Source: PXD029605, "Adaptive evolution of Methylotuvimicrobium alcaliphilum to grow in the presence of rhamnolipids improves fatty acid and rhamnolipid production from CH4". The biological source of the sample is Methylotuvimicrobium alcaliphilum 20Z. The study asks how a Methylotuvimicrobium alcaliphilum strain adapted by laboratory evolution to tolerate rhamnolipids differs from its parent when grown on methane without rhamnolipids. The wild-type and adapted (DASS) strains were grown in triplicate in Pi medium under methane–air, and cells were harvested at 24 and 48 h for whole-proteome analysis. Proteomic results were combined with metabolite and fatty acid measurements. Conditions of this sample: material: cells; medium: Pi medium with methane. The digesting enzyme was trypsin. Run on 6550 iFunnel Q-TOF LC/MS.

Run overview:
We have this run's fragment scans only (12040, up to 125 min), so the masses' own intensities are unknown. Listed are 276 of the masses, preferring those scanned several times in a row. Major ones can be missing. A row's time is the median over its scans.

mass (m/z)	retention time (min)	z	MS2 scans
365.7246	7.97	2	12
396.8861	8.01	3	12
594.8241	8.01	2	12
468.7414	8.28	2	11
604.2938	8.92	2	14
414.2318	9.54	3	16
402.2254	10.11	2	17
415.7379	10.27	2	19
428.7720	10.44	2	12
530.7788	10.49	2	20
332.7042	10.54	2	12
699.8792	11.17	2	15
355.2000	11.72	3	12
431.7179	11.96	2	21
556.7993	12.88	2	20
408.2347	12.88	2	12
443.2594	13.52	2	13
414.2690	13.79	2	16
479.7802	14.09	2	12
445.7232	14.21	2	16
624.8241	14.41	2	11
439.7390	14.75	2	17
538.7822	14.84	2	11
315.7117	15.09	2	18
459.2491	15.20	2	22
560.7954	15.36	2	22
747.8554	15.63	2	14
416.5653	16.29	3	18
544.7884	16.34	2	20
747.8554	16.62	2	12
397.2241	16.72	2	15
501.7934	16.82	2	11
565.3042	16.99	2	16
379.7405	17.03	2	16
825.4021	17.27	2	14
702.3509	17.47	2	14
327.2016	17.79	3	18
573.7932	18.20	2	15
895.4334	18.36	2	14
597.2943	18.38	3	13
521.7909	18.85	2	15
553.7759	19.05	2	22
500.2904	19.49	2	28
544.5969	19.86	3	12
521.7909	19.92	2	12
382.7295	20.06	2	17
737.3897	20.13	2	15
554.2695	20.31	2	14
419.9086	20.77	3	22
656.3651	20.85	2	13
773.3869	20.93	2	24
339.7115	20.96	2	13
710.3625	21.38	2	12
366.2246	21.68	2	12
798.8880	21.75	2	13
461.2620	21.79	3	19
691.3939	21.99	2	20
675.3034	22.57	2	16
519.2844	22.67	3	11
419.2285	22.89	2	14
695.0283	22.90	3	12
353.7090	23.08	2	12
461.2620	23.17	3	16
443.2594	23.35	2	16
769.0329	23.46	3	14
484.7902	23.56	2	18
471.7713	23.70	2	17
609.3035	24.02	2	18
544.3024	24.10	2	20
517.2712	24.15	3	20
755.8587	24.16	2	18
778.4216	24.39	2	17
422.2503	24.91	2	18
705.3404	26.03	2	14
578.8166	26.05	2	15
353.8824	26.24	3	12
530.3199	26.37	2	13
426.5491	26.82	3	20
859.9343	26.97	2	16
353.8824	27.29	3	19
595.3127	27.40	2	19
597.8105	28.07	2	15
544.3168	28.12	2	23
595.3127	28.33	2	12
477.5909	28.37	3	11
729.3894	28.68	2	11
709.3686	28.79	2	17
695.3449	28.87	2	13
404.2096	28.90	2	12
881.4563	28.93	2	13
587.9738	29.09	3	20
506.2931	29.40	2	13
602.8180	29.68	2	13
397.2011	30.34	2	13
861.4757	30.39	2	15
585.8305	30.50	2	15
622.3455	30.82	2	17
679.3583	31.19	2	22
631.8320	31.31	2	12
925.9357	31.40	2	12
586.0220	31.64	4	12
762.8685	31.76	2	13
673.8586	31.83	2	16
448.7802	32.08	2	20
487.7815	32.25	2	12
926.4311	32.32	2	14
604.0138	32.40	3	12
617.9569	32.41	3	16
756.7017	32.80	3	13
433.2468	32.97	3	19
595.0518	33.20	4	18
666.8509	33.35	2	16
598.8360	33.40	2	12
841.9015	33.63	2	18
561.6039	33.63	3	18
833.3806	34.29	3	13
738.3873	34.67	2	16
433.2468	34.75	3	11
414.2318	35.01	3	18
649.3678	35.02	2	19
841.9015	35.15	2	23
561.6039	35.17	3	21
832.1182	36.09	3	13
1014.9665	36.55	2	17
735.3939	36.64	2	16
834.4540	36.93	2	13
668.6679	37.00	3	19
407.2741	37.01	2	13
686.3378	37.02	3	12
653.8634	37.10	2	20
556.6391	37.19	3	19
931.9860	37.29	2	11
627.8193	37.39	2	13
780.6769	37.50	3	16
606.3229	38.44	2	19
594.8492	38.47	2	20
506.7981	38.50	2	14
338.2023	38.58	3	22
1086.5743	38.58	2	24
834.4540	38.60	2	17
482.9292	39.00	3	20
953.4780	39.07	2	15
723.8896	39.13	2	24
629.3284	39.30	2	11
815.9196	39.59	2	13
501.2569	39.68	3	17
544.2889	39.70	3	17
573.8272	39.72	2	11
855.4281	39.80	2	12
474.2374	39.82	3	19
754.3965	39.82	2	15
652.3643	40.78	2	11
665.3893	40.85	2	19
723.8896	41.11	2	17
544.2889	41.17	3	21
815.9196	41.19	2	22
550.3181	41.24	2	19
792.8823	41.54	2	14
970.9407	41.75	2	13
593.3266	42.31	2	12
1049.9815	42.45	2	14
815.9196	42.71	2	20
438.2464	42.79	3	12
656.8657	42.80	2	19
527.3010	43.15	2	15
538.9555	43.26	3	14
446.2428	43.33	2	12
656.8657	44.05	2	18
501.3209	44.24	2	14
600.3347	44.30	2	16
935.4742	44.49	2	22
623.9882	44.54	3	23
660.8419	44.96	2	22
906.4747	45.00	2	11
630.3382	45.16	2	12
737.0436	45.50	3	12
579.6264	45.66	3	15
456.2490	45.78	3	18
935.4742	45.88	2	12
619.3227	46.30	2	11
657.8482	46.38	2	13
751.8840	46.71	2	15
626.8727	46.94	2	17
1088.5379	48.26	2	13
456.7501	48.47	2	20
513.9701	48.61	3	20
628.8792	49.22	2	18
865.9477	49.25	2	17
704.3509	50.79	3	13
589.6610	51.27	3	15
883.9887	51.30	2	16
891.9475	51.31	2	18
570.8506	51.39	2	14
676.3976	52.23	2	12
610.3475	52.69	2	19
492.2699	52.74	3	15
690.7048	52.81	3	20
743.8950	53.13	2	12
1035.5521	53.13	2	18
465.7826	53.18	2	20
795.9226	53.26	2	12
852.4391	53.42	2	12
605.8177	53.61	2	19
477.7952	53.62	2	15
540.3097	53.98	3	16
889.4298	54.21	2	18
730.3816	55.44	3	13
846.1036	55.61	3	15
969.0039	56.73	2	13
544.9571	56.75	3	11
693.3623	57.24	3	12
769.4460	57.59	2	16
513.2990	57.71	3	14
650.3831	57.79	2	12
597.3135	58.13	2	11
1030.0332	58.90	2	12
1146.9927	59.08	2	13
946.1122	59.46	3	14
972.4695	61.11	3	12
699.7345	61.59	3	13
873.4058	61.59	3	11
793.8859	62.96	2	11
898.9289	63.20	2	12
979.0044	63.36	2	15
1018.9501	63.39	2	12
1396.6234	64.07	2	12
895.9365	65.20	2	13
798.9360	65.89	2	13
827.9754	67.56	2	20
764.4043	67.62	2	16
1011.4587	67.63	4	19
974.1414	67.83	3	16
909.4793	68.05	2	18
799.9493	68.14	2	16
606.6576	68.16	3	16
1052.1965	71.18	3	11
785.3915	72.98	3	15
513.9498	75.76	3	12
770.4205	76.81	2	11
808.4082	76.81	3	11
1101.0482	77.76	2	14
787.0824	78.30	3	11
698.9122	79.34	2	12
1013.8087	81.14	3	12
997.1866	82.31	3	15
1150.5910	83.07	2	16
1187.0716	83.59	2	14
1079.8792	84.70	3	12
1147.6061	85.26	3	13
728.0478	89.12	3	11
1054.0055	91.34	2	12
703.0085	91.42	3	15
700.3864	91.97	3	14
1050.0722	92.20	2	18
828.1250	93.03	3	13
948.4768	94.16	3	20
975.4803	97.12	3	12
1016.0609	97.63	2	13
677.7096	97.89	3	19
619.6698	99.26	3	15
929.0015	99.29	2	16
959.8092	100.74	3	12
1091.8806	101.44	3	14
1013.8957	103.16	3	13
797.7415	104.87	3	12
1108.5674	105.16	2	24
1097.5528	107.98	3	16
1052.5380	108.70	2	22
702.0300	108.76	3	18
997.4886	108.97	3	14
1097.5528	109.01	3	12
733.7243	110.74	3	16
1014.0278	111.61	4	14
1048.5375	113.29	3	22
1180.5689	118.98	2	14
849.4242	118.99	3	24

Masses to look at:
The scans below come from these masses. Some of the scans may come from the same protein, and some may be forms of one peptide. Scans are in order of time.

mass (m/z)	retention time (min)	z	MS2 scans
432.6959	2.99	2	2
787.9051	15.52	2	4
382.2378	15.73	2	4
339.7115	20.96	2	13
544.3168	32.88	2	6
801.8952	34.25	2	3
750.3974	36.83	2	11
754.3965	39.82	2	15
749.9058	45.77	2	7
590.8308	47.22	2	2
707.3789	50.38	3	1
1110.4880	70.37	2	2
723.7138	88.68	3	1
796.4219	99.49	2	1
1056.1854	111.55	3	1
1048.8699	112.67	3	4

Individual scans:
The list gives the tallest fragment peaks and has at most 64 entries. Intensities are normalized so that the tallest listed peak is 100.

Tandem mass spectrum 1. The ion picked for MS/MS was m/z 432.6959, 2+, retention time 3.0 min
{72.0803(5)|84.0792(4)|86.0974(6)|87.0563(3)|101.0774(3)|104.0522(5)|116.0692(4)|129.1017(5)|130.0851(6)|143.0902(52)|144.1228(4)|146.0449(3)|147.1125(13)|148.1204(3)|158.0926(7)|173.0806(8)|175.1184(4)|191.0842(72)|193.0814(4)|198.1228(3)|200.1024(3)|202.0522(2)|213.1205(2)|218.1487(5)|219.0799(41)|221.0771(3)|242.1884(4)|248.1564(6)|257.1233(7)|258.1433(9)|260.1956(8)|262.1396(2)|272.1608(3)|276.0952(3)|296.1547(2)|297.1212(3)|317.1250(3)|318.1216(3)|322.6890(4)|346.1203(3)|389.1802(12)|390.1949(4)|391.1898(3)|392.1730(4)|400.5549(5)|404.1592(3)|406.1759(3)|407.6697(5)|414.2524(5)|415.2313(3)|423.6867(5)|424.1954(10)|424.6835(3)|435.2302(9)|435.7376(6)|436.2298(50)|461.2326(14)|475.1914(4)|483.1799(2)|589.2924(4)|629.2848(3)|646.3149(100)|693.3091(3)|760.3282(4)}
Putative peptide: unidentified

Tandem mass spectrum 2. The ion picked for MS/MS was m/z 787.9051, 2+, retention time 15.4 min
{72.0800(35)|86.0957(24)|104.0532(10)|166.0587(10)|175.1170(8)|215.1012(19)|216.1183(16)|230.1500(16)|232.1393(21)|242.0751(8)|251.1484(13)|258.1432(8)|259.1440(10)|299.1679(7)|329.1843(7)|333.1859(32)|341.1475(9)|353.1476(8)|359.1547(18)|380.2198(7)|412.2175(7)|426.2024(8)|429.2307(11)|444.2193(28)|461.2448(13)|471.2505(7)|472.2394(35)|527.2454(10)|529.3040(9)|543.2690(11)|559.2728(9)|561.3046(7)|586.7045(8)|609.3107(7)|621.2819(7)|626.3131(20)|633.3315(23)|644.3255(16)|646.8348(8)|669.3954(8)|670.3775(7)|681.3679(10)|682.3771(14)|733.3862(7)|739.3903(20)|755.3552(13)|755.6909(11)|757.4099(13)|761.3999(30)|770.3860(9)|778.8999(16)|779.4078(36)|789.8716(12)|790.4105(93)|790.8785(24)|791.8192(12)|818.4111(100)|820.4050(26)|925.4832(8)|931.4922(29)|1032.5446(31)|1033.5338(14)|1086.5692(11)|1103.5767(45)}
Putative peptide: VDSGLATIGQTAQTGR
Match confidence: confident, 99%
Alternatives: none in contention
Interpreted peaks: 72.0800 = V immonium, 86.0957 = L/I immonium, 175.1170 = y1, 215.1012 = b2, 232.1393 = y2, 258.1432 = int(SGL), 299.1679 = int(IGQ), 333.1859 = y3, 341.1475 = b4-H2O, 359.1547 = b4, 444.2193 = y4-NH3, 461.2448 = y4, 472.2394 = b5, 543.2690 = b6, 626.3131 = b7-H2O, 633.3315 = y6, 644.3255 = b7, 739.3903 = b8-H2O, 757.4099 = b8, 761.3999 = y7, 778.8999 = prec-H2O++, 779.4078 = prec-NH3++, 818.4111 = y8, 931.4922 = y9, 1032.5446 = y10, 1086.5692 = y11-NH3, 1103.5767 = y11

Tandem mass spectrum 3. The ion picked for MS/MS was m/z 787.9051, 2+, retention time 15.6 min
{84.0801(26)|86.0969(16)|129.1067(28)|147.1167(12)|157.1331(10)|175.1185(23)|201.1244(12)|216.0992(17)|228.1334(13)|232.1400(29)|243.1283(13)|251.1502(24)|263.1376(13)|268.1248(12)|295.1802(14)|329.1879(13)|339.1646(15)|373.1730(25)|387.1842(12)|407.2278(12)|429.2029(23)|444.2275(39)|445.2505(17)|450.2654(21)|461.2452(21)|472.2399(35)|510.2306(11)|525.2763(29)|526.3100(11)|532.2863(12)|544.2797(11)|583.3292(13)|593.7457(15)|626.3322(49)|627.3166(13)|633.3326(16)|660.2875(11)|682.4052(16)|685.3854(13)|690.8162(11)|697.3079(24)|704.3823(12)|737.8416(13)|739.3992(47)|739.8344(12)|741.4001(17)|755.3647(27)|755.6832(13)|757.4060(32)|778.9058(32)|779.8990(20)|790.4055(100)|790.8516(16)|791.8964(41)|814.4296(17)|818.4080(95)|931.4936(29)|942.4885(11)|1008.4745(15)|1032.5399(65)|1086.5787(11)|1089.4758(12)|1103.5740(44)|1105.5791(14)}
Same precursor as scan 2 and at about the same time. Shared peaks include scan 2's y1, y2, y4, y6, y8, y9, y10 and y11.
Putative peptide: VDSGLATIGQTAQTGR
Match confidence: confident, 99%
Alternatives: none in contention
Interpreted peaks: 86.0969 = L/I immonium, 175.1185 = y1, 232.1400 = y2, 373.1730 = int(DSGL), 461.2452 = y4, 472.2399 = b5, 532.2863 = y5, 633.3326 = y6, 739.3992 = b8-H2O, 757.4060 = b8, 778.9058 = prec-H2O++, 814.4296 = b9, 818.4080 = y8, 931.4936 = y9, 942.4885 = b10, 1032.5399 = y10, 1103.5740 = y11

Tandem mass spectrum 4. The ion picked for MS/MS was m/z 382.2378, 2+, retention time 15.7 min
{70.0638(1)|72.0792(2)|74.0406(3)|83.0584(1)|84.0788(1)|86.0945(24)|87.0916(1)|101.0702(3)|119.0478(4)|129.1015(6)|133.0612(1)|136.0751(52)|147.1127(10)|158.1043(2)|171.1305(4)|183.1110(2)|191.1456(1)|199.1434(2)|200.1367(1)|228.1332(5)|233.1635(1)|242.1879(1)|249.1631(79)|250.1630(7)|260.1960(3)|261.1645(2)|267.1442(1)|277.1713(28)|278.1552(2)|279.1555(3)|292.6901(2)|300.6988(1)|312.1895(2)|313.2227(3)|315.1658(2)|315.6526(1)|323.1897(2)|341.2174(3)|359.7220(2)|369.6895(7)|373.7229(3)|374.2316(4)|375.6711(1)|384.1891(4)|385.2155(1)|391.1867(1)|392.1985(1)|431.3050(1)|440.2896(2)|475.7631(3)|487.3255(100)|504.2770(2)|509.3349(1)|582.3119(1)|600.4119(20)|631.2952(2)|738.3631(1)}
Putative peptide: no peptide assigned

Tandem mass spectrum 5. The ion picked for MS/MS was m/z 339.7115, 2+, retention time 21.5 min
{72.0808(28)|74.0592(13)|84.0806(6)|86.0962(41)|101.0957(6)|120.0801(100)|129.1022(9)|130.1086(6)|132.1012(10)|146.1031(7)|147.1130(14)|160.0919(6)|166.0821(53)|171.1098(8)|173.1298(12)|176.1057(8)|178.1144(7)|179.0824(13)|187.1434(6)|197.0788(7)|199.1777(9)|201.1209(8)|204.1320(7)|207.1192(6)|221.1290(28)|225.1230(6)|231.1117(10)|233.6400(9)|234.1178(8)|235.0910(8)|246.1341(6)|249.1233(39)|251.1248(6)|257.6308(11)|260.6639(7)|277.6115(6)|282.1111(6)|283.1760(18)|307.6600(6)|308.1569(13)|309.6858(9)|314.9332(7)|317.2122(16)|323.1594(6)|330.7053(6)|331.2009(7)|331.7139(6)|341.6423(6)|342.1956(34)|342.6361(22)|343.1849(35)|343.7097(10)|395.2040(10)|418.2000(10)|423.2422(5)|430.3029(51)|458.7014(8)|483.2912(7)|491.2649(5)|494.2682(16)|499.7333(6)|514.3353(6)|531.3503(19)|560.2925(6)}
Putative peptide: no reliable match

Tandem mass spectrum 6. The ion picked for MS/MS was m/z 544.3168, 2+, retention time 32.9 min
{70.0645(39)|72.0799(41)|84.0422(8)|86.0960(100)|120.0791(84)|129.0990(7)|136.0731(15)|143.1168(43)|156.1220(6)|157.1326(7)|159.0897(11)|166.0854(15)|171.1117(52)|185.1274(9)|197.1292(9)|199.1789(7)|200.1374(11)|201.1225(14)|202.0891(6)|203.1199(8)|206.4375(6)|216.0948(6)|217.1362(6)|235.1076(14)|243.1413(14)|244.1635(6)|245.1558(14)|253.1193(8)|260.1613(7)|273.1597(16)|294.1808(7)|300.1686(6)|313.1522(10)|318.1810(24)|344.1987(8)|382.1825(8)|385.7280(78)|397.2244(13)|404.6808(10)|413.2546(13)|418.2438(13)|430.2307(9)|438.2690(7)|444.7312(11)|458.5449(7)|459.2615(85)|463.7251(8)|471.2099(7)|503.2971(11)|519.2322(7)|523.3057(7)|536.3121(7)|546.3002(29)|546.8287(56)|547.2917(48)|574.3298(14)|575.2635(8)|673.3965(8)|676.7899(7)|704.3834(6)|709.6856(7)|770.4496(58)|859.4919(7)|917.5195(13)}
Putative peptide: AVFPVAGLGTR
Match confidence: confident, 99%
Alternatives: none in contention
Interpreted peaks: 70.0645 = P immonium, 72.0799 = V immonium, 86.0960 = L/I immonium, 120.0791 = F immonium, 143.1168 = a2, 171.1117 = b2, 197.1292 = int(PV), 243.1413 = y5-H2O++, 300.1686 = b3-H2O, 318.1810 = b3, 344.1987 = int(VFP), 385.7280 = y8++, 397.2244 = b4-H2O, 438.2690 = int(PVAGL), 459.2615 = y9++, 503.2971 = y5, 574.3298 = y6, 673.3965 = y7, 770.4496 = y8, 917.5195 = y9

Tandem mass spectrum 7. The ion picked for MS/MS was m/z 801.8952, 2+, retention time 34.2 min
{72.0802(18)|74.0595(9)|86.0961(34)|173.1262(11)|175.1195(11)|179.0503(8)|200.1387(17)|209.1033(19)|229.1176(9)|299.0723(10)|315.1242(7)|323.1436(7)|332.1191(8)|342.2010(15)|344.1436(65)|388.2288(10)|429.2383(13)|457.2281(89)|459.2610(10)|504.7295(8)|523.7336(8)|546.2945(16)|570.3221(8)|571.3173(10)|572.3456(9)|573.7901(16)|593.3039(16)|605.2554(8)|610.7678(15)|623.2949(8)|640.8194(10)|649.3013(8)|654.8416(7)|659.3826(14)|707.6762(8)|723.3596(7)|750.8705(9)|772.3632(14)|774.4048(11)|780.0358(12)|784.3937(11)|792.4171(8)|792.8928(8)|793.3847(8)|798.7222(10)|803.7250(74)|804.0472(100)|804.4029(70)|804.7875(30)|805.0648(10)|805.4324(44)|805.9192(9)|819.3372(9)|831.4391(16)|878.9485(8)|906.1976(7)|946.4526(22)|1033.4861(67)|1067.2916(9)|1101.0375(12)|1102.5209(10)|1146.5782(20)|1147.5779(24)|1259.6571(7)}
Putative peptide: IDDLLSDGDLSANVR
Match confidence: confident, 99%
Alternatives: none in contention
Interpreted peaks: 72.0802 = V immonium, 86.0961 = L/I immonium, 175.1195 = y1, 229.1176 = b2, 342.2010 = int(DLL), 344.1436 = b3, 388.2288 = y3, 457.2281 = b4, 459.2610 = y4, 546.2945 = y5, 570.3221 = b5, 573.7901 = y11++, 659.3826 = y6, 772.3632 = b7, 774.4048 = y7, 792.8928 = prec-H2O++, 793.3847 = prec-NH3++, 831.4391 = y8, 946.4526 = y9, 1033.4861 = y10, 1146.5782 = y11, 1147.5779 = y11 iso1, 1259.6571 = y12

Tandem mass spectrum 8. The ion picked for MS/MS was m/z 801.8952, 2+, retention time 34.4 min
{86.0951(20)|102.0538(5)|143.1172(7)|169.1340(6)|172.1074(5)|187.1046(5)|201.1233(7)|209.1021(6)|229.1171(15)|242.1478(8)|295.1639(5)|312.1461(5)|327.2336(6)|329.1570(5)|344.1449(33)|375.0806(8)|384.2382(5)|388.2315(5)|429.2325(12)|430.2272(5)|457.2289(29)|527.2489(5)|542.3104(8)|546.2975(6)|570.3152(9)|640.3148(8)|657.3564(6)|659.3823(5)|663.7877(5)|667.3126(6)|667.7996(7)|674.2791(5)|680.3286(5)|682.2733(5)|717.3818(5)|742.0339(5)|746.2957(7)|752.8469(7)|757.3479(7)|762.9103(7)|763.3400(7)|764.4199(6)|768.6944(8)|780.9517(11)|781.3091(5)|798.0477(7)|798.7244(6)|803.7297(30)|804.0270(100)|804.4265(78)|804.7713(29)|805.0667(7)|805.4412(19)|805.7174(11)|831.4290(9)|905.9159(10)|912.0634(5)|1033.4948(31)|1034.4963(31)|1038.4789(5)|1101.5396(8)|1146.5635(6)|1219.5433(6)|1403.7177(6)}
Same precursor as scan 7 and at about the same time. Shared peaks include scan 7's b4, b5, y3, y5, y6, y8, y10 and y11.
Putative peptide: IDDLLSDGDLSANVR
Match confidence: confident, 99%
Alternatives: none in contention
Interpreted peaks: 86.0951 = L/I immonium, 201.1233 = a2, 229.1171 = b2, 344.1449 = b3, 388.2315 = y3, 429.2325 = a4, 457.2289 = b4, 546.2975 = y5, 570.3152 = b5, 657.3564 = b6, 659.3823 = y6, 831.4290 = y8, 1033.4948 = y10, 1034.4963 = y10 iso1, 1146.5635 = y11

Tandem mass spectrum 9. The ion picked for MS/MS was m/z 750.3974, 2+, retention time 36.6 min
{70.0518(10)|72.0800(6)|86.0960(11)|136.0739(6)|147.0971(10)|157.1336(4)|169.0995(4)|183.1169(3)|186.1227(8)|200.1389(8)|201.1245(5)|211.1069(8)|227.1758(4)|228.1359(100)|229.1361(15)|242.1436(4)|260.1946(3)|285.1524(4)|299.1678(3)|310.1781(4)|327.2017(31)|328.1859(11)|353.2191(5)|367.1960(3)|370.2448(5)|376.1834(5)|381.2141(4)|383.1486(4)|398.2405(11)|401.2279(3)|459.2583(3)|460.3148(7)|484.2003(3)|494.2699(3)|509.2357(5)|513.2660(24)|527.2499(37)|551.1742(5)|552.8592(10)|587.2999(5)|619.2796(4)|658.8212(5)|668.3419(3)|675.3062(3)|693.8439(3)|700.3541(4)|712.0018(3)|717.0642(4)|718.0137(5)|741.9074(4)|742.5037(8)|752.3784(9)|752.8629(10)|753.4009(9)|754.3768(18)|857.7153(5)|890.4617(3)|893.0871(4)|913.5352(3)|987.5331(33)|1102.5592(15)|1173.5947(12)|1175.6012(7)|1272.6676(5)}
Putative peptide: LNVADPDSIDTVIK
Match confidence: fairly confident, 90%
Alternatives: none in contention
Interpreted peaks: 72.0800 = V immonium, 86.0960 = L/I immonium, 200.1389 = a2, 201.1245 = int(SI), 211.1069 = b2-NH3, 228.1359 = b2, 260.1946 = y2, 285.1524 = int(NVA), 310.1781 = b3-NH3, 327.2017 = b3, 370.2448 = a4, 381.2141 = b4-NH3, 398.2405 = b4, 460.3148 = y4, 494.2699 = y9++, 513.2660 = b5, 587.2999 = y11++, 987.5331 = y9, 1102.5592 = y10, 1173.5947 = y11, 1272.6676 = y12

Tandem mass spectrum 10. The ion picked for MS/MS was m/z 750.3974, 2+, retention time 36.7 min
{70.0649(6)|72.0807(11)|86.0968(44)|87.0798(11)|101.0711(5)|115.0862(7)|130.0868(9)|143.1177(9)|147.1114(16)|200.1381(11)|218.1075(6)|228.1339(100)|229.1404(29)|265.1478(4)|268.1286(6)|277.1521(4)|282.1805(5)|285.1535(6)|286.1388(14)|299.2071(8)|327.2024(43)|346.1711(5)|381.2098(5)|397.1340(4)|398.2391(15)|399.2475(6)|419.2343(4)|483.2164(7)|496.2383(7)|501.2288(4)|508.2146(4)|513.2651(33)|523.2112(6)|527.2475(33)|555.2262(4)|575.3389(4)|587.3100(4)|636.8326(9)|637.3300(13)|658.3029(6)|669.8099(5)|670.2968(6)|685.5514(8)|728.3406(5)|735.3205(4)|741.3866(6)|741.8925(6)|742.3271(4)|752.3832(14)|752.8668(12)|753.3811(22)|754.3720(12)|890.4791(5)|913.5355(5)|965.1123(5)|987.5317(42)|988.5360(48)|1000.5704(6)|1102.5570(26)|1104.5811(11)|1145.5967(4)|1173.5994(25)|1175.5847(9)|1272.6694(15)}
The same precursor as scan 9 and at about the same time. The peaks in common include scan 9's b3, b4, b5, y9, y10, y11, y11++ and y12.
Putative peptide: LNVADPDSIDTVIK
Match confidence: confident, 99%
Alternatives: none in contention
Interpreted peaks: 70.0649 = P immonium, 72.0807 = V immonium, 86.0968 = L/I immonium, 130.0868 = y1-NH3, 147.1114 = y1, 200.1381 = a2, 228.1339 = b2, 285.1535 = int(NVA), 286.1388 = int(VAD), 299.2071 = a3, 327.2024 = b3, 381.2098 = b4-NH3, 398.2391 = b4, 496.2383 = b5-NH3, 513.2651 = b5, 575.3389 = y5, 587.3100 = y11++, 636.8326 = y12++, 637.3300 = y12++ iso1, 741.3866 = prec-H2O++, 741.8925 = prec-NH3++, 890.4791 = y8, 987.5317 = y9, 988.5360 = y9 iso1, 1102.5570 = y10, 1173.5994 = y11, 1272.6694 = y12

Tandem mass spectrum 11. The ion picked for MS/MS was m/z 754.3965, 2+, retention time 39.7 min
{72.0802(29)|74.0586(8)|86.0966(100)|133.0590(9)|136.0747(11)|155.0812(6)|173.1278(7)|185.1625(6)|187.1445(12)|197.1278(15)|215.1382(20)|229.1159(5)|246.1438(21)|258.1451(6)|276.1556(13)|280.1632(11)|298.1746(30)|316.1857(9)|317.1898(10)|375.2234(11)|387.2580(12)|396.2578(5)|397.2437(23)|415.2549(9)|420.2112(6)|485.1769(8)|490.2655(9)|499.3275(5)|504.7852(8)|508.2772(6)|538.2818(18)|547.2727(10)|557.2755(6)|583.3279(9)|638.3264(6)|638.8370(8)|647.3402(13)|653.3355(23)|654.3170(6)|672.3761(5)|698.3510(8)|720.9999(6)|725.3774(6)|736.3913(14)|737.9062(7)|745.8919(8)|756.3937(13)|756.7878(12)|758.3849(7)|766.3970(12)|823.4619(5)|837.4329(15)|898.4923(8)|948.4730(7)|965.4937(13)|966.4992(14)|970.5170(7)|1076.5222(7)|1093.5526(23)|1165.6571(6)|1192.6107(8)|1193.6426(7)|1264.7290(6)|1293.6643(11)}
Putative peptide: ITTVQQAIDYVEK
Match confidence: confident, 99%
Alternatives: none in contention
Interpreted peaks: 72.0802 = V immonium, 74.0586 = T immonium, 86.0966 = L/I immonium, 136.0747 = Y immonium, 187.1445 = a2, 197.1278 = b2-H2O, 215.1382 = b2, 229.1159 = int(ID), 258.1451 = y2-H2O, 276.1556 = y2, 298.1746 = b3-H2O, 316.1857 = b3, 375.2234 = y3, 387.2580 = a4, 397.2437 = b4-H2O, 415.2549 = b4, 538.2818 = y4, 547.2727 = y9++, 638.3264 = y11-H2O++, 647.3402 = y11++, 725.3774 = b7-NH3, 745.8919 = prec-NH3++, 766.3970 = y6, 837.4329 = y7, 948.4730 = y8-NH3, 965.4937 = y8, 966.4992 = y8 iso1, 970.5170 = b9, 1076.5222 = y9-NH3, 1093.5526 = y9, 1192.6107 = y10, 1293.6643 = y11

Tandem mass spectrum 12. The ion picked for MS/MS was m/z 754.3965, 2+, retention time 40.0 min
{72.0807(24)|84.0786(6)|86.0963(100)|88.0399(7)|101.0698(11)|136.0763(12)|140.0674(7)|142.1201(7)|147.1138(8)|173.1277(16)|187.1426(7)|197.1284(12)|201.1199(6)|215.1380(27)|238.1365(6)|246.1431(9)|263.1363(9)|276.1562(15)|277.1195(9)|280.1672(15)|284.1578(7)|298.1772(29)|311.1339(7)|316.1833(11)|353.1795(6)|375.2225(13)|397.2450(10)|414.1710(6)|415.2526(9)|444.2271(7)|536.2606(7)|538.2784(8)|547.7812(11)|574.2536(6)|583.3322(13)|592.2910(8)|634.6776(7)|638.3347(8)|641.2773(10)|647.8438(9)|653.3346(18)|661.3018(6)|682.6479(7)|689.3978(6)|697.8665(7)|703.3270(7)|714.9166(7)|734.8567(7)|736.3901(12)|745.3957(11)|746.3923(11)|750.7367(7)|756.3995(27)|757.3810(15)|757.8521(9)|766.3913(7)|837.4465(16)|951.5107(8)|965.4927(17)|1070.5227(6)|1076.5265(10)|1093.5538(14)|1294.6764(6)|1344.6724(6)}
Same precursor as scan 11 and at about the same time. Recurring here: that scan's b4, y2, y3, y4, y6, y7, y8 and y9.
Putative peptide: ITTVQQAIDYVEK
Match confidence: confident, 99%
Alternatives: none in contention
Interpreted peaks: 72.0807 = V immonium, 86.0963 = L/I immonium, 88.0399 = D immonium, 101.0698 = Q immonium, 136.0763 = Y immonium, 147.1138 = y1, 187.1426 = a2, 197.1284 = b2-H2O, 215.1380 = b2, 263.1363 = int(YV), 276.1562 = y2, 298.1772 = b3-H2O, 316.1833 = b3, 375.2225 = y3, 397.2450 = b4-H2O, 415.2526 = b4, 538.2784 = y4, 638.3347 = y11-H2O++, 697.8665 = y12++, 745.3957 = prec-H2O++, 766.3913 = y6, 837.4465 = y7, 965.4927 = y8, 1076.5265 = y9-NH3, 1093.5538 = y9, 1344.6724 = b12-NH3

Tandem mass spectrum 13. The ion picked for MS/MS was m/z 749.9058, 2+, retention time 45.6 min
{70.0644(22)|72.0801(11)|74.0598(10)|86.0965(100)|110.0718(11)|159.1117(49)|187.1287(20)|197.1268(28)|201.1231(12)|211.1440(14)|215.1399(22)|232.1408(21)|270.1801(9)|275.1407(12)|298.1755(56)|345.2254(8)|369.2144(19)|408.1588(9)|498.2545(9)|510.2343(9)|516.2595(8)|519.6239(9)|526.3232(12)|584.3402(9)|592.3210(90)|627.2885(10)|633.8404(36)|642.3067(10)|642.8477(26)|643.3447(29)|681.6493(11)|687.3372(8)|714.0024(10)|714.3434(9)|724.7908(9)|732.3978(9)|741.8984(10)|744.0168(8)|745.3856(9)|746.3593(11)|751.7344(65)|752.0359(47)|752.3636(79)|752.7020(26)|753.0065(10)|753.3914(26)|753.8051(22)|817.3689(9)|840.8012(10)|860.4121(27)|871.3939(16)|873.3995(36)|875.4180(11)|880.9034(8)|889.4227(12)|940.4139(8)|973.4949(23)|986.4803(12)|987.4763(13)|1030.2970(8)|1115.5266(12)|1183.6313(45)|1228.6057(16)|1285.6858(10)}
Putative peptide: ITTPLIDDVDAIGR
Match confidence: confident, 99%
Alternatives: none in contention
Interpreted peaks: 70.0644 = P immonium, 72.0801 = V immonium, 74.0598 = T immonium, 86.0965 = L/I immonium, 197.1268 = b2-H2O, 211.1440 = int(PL), 215.1399 = b2, 232.1408 = y2, 298.1755 = b3-H2O, 345.2254 = y3, 526.3232 = b5, 592.3210 = y11++, 633.8404 = y12-H2O++, 642.8477 = y12++, 643.3447 = y12++ iso1, 745.3856 = y7, 860.4121 = y8, 973.4949 = y9, 1183.6313 = y11

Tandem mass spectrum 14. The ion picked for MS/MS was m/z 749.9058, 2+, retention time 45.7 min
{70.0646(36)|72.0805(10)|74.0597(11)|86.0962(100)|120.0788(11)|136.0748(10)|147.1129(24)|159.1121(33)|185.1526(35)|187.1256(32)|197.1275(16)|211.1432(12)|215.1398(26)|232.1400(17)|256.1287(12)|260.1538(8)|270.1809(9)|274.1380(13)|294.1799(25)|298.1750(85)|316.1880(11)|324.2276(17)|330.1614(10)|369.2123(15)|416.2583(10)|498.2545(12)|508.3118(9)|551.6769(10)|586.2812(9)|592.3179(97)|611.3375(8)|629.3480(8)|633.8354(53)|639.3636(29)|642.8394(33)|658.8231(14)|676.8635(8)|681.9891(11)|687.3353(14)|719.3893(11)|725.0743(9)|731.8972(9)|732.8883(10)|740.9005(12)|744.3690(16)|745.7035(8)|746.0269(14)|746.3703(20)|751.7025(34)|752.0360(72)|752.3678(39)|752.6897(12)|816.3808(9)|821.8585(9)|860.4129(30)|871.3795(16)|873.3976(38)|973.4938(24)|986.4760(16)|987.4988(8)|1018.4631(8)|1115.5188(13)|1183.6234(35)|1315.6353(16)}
Same precursor as scan 13 and at about the same time. Recurring here: scan 13's b2, y2, y8, y9, y11, y11++ and y12++.
Putative peptide: ITTPLIDDVDAIGR
Match confidence: fairly confident, 90%
Alternatives: none in contention
Interpreted peaks: 70.0646 = P immonium, 72.0805 = V immonium, 74.0597 = T immonium, 86.0962 = L/I immonium, 197.1275 = b2-H2O, 211.1432 = int(PL), 215.1398 = b2, 232.1400 = y2, 298.1750 = b3-H2O, 316.1880 = b3, 324.2276 = int(PLI), 416.2583 = y4, 508.3118 = b5-H2O, 592.3179 = y11++, 633.8354 = y12-H2O++, 642.8394 = y12++, 740.9005 = prec-H2O++, 860.4129 = y8, 973.4938 = y9, 1183.6234 = y11

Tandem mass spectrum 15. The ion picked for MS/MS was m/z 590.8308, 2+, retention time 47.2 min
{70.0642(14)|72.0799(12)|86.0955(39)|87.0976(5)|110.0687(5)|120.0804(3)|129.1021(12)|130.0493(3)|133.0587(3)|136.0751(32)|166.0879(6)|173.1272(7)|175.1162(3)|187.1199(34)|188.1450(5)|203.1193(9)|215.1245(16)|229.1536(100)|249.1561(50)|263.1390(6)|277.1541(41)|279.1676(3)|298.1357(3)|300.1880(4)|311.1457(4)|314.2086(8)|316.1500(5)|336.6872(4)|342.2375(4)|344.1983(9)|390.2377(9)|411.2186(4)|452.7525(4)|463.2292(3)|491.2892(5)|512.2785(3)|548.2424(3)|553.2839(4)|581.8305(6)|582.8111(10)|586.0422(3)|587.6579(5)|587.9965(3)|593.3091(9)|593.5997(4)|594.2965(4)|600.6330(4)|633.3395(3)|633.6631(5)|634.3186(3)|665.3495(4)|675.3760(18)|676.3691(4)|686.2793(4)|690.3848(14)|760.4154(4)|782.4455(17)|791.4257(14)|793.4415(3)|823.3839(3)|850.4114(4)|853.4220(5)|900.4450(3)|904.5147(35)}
Putative peptide: YILTPAIFDK
Match confidence: fairly confident, 90%
Alternatives: none in contention
Interpreted peaks: 70.0642 = P immonium, 86.0955 = L/I immonium, 87.0976 = L/I immonium iso1, 120.0804 = F immonium, 129.1021 = y1-H2O, 136.0751 = Y immonium, 249.1561 = a2, 277.1541 = b2, 336.6872 = y6-H2O++, 390.2377 = b3, 452.7525 = y8++, 491.2892 = b4, 581.8305 = prec-H2O++, 690.3848 = y6, 791.4257 = y7, 904.5147 = y8

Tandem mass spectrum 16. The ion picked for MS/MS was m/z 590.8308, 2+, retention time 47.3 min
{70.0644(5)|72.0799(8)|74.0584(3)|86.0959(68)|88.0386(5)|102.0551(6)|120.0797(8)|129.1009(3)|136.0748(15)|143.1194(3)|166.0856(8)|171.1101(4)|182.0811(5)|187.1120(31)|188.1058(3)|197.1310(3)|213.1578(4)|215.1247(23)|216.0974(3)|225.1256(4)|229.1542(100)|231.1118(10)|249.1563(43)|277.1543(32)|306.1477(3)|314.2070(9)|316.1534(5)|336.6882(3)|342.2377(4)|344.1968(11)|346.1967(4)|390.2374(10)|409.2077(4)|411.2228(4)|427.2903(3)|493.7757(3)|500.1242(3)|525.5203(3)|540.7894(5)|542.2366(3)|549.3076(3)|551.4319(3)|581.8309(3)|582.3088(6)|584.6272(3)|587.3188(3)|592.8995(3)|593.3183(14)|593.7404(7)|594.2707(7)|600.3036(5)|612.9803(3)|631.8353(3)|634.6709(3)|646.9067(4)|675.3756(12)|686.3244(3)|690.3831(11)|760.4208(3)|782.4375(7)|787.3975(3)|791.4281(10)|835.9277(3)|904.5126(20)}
The same precursor as scan 15 and at about the same time. Recurring here: scan 15's b2, b3, y6, y7 and y8.
Putative peptide: YILTPAIFDK
Match confidence: confident, 99%
Alternatives: none in contention
Interpreted peaks: 70.0644 = P immonium, 74.0584 = T immonium, 86.0959 = L/I immonium, 88.0386 = D immonium, 120.0797 = F immonium, 129.1009 = y1-H2O, 136.0748 = Y immonium, 249.1563 = a2, 277.1543 = b2, 336.6882 = y6-H2O++, 390.2374 = b3, 409.2077 = y3, 581.8309 = prec-H2O++, 690.3831 = y6, 791.4281 = y7, 904.5126 = y8

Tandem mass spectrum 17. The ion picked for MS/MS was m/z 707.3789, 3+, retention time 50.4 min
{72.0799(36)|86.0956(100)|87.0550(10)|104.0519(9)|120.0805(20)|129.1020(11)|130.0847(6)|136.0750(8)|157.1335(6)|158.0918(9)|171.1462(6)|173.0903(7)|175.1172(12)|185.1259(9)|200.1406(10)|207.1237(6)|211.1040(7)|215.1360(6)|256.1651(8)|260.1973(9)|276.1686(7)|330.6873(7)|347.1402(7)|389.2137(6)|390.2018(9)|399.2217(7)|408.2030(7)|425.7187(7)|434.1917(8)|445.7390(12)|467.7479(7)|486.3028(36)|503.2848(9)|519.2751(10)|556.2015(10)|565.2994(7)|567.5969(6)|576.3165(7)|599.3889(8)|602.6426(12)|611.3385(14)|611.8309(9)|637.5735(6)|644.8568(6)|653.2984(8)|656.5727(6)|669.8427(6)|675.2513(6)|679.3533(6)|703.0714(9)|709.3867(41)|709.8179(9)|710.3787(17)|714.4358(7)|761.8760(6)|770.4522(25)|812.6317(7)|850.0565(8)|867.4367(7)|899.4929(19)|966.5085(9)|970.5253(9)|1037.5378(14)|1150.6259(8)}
Putative peptide: AFLPHAETVALAEGNLPLTR
Match confidence: fairly confident, 90%
Alternatives: none in contention
Interpreted peaks: 72.0799 = V immonium, 86.0956 = L/I immonium, 87.0550 = N immonium, 120.0805 = F immonium, 158.0918 = y1-NH3, 175.1172 = y1, 256.1651 = int(ALA), 276.1686 = y2, 486.3028 = y4, 519.2751 = b10++, 599.3889 = y5, 611.3385 = b12++, 770.4522 = y7, 867.4367 = b8, 899.4929 = y8, 966.5085 = b9, 970.5253 = y9, 1037.5378 = b10, 1150.6259 = b11

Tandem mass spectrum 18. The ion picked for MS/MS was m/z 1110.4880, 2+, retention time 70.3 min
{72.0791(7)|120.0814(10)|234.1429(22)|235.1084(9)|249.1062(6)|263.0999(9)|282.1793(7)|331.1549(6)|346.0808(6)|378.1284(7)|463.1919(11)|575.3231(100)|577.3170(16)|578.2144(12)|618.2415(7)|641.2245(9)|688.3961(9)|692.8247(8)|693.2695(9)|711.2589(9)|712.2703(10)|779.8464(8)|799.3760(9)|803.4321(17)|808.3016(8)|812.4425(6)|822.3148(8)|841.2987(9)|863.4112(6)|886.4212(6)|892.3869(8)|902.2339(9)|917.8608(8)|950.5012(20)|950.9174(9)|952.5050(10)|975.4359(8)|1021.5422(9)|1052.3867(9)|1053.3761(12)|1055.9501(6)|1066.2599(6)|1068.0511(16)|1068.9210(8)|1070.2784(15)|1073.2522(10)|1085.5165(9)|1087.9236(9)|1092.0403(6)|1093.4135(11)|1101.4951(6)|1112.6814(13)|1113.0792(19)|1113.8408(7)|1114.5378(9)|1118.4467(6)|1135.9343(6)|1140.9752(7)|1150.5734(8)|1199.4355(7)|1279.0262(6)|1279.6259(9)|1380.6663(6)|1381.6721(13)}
Putative peptide: DFFDDAETEEAFDIPLMSK
Match confidence: confident, 99%
Alternatives: none in contention
Interpreted peaks: 120.0814 = F immonium, 234.1429 = y2, 235.1084 = a2, 263.0999 = b2, 378.1284 = int(FDD), 575.3231 = y5, 688.3961 = y6, 711.2589 = b6, 803.4321 = y7, 950.5012 = y8, 1021.5422 = y9, 1052.3867 = b9-H2O, 1101.4951 = prec-H2O++, 1150.5734 = y10, 1199.4355 = b10, 1279.6259 = y11, 1380.6663 = y12

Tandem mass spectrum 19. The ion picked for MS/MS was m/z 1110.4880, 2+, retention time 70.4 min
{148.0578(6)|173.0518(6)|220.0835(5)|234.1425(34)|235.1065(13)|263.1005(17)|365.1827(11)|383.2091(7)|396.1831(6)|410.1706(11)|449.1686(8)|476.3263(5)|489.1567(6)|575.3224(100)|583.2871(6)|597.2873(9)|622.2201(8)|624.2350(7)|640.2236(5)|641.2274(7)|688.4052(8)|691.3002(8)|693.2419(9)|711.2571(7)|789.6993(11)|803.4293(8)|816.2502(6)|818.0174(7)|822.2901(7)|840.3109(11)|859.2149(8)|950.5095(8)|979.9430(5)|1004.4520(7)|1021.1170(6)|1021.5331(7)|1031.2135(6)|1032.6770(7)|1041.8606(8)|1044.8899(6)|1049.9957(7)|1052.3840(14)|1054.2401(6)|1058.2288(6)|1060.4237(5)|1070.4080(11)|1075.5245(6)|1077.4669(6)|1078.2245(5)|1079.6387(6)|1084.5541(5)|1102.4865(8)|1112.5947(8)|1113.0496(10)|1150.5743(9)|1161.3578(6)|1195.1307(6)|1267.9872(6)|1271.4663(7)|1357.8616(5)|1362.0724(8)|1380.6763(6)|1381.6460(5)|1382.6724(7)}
The same precursor as scan 18 and at about the same time. Shared peaks include that scan's y2, y5, y6, y7, y8, y9, y10 and y12.
Putative peptide: DFFDDAETEEAFDIPLMSK
Match confidence: confident, 99%
Alternatives: none in contention
Interpreted peaks: 234.1425 = y2, 235.1065 = a2, 263.1005 = b2, 365.1827 = y3, 410.1706 = b3, 449.1686 = int(FDDA), 575.3224 = y5, 622.2201 = b5-H2O, 640.2236 = b5, 688.4052 = y6, 693.2419 = b6-H2O, 711.2571 = b6, 803.4293 = y7, 822.2901 = b7-H2O, 840.3109 = b7, 950.5095 = y8, 1021.5331 = y9, 1052.3840 = b9-H2O, 1070.4080 = b9, 1150.5743 = y10, 1380.6763 = y12

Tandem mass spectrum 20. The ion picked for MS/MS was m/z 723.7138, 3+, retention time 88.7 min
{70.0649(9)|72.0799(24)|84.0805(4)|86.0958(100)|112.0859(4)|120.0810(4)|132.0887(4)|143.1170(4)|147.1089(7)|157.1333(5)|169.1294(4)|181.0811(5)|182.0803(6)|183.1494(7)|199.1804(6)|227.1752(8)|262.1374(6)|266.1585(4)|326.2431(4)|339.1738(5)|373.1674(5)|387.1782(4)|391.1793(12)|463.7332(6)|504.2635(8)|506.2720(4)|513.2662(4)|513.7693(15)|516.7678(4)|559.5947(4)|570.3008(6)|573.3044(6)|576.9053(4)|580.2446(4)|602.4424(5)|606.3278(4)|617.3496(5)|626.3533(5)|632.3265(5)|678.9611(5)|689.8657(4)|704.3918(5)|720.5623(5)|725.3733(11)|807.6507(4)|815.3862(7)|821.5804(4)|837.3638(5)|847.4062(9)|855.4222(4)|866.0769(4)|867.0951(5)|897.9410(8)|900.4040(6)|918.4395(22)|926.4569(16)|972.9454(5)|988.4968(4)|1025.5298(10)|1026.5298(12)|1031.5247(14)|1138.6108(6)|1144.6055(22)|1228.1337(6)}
Putative peptide: PIVGDEPFAVILADDLIEDK
Match confidence: confident, 99%
Alternatives: none in contention
Interpreted peaks: 70.0649 = P immonium, 72.0799 = V immonium, 84.0805 = K-NH3 immonium, 86.0958 = L/I immonium, 120.0810 = F immonium, 183.1494 = a2, 199.1804 = int(IL-CO), 227.1752 = int(IL), 262.1374 = y2, 326.2431 = int(VIL), 373.1674 = y3-H2O, 391.1793 = y3, 504.2635 = y4, 617.3496 = y5, 847.4062 = y7, 855.4222 = b8, 918.4395 = y8, 926.4569 = b9, 1025.5298 = b10, 1026.5298 = b10 iso1, 1031.5247 = y9, 1138.6108 = b11, 1144.6055 = y10

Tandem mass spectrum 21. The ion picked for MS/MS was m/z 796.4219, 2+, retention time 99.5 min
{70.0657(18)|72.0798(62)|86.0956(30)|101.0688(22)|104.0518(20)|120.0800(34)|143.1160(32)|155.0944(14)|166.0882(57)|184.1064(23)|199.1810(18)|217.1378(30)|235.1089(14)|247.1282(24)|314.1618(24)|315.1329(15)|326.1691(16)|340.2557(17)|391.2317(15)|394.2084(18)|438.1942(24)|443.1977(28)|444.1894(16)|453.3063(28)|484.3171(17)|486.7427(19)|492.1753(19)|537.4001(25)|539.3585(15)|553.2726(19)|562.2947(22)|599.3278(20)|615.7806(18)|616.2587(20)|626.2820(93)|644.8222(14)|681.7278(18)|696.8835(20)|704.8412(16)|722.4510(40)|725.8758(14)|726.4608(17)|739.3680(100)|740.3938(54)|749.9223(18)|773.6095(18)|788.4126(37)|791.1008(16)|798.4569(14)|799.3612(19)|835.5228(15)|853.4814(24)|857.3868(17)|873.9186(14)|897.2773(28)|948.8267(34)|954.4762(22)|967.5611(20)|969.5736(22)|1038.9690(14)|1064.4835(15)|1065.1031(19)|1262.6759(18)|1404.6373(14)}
Putative peptide: IMPGDILIIPESFF
Match confidence: fairly confident, 90%
Alternatives: none in contention
Interpreted peaks: 70.0657 = P immonium, 86.0956 = L/I immonium, 104.0518 = M immonium, 120.0800 = F immonium, 166.0882 = y1, 217.1378 = a2, 626.2820 = y5, 739.3680 = y6, 740.3938 = b7, 853.4814 = b8

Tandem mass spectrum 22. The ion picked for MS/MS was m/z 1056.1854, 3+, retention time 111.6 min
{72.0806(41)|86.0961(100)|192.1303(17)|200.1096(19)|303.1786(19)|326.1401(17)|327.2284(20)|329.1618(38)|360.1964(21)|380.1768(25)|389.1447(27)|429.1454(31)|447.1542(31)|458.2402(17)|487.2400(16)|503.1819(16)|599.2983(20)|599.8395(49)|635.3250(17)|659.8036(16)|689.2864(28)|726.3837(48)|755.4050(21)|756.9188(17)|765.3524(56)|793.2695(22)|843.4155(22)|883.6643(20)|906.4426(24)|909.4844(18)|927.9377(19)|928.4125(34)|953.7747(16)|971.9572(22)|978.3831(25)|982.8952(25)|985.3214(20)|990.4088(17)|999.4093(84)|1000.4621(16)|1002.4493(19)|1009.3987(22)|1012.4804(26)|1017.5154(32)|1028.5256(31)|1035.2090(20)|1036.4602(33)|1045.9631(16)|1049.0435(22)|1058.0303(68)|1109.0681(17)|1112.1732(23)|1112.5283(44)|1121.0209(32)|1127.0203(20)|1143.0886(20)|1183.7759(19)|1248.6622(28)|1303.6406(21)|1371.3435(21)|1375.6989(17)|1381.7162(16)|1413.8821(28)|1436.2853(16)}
Putative peptide: GAGGEIQLTDAIAALMADEQVLAYEFEGQR
Match confidence: tentative, 60%
Alternatives: none in contention
Interpreted peaks: 72.0806 = V immonium, 86.0961 = L/I immonium, 303.1786 = y2, 360.1964 = y3, 447.1542 = int(MADE), 726.3837 = b8, 765.3524 = y6, 928.4125 = y7, 1012.4804 = y18-NH3++, 1112.5283 = y9, 1381.7162 = b15

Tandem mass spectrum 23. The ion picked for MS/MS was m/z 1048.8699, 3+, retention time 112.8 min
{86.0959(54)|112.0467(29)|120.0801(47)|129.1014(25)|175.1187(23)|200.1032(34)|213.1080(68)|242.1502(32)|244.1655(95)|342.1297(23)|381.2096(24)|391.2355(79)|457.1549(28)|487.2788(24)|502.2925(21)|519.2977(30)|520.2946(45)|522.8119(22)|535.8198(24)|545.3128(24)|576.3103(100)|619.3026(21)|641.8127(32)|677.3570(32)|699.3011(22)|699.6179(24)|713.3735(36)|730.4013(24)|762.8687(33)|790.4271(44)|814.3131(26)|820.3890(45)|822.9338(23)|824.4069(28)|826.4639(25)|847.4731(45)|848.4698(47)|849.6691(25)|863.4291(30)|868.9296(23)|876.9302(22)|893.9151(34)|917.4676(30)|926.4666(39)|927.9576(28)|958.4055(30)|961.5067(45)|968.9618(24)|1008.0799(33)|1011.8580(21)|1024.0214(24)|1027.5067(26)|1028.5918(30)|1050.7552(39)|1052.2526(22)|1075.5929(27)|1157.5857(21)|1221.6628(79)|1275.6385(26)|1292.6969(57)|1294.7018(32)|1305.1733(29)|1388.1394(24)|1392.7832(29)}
Putative peptide: unknown
Seems to contain ions of: LQLDKDLPDEDIEDIVAFLNGLTGQFPK, charge 3, m/z 1048.54; its peaks: 242.1502 = b2, 244.1655 = y2, 391.2355 = y3, 576.3103 = y5, 677.3570 = y6, 826.4639 = b7, 847.4731 = y8, 961.5067 = y9, 1221.6628 = y11, 1292.6969 = y12

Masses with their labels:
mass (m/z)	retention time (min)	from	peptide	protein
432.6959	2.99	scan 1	unknown	-
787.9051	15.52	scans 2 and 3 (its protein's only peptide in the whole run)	VDSGLATIGQTAQTGR	DUF2780 domain-containing protein (G4T0J5) (rests on one peptide)
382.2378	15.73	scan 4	unknown	-
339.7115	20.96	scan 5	unknown	-
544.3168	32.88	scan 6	AVFPVAGLGTR	galU
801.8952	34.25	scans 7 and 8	IDDLLSDGDLSANVR	Polysaccharide export outer membrane protein (G4SXR8)
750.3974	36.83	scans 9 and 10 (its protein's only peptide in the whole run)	LNVADPDSIDTVIK	fabG (rests on one peptide)
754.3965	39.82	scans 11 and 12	ITTVQQAIDYVEK	acpP
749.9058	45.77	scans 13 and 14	ITTPLIDDVDAIGR	Polysaccharide export outer membrane protein (G4SXR8)
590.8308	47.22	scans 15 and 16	YILTPAIFDK	galU
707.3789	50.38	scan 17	AFLPHAETVALAEGNLPLTR	glgB2
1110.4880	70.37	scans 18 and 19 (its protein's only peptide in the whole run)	DFFDDAETEEAFDIPLMSK	secG (rests on one peptide)
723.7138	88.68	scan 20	PIVGDEPFAVILADDLIEDK	galU
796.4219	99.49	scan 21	IMPGDILIIPESFF	Polysaccharide export outer membrane protein (G4SXR8)
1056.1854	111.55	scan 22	GAGGEIQLTDAIAALMADEQVLAYEFEGQR (uncertain)	galU, if the peptide is right
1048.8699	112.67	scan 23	unknown	-

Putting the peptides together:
- Scans 6, 15, 16 and 20: 3 peptides of UTP--glucose-1-phosphate uridylyltransferase (galU, G4SZI5). These scans cover residues 8-18, 121-140 and 210-219 of its 293 residues. Scan 22 may belong here too.
- Scans 7, 8, 13, 14 and 21: 3 peptides of Polysaccharide export outer membrane protein (MEALZ_1424, G4SXR8). These scans cover residues 65-78 and 220-248 of its 248 residues.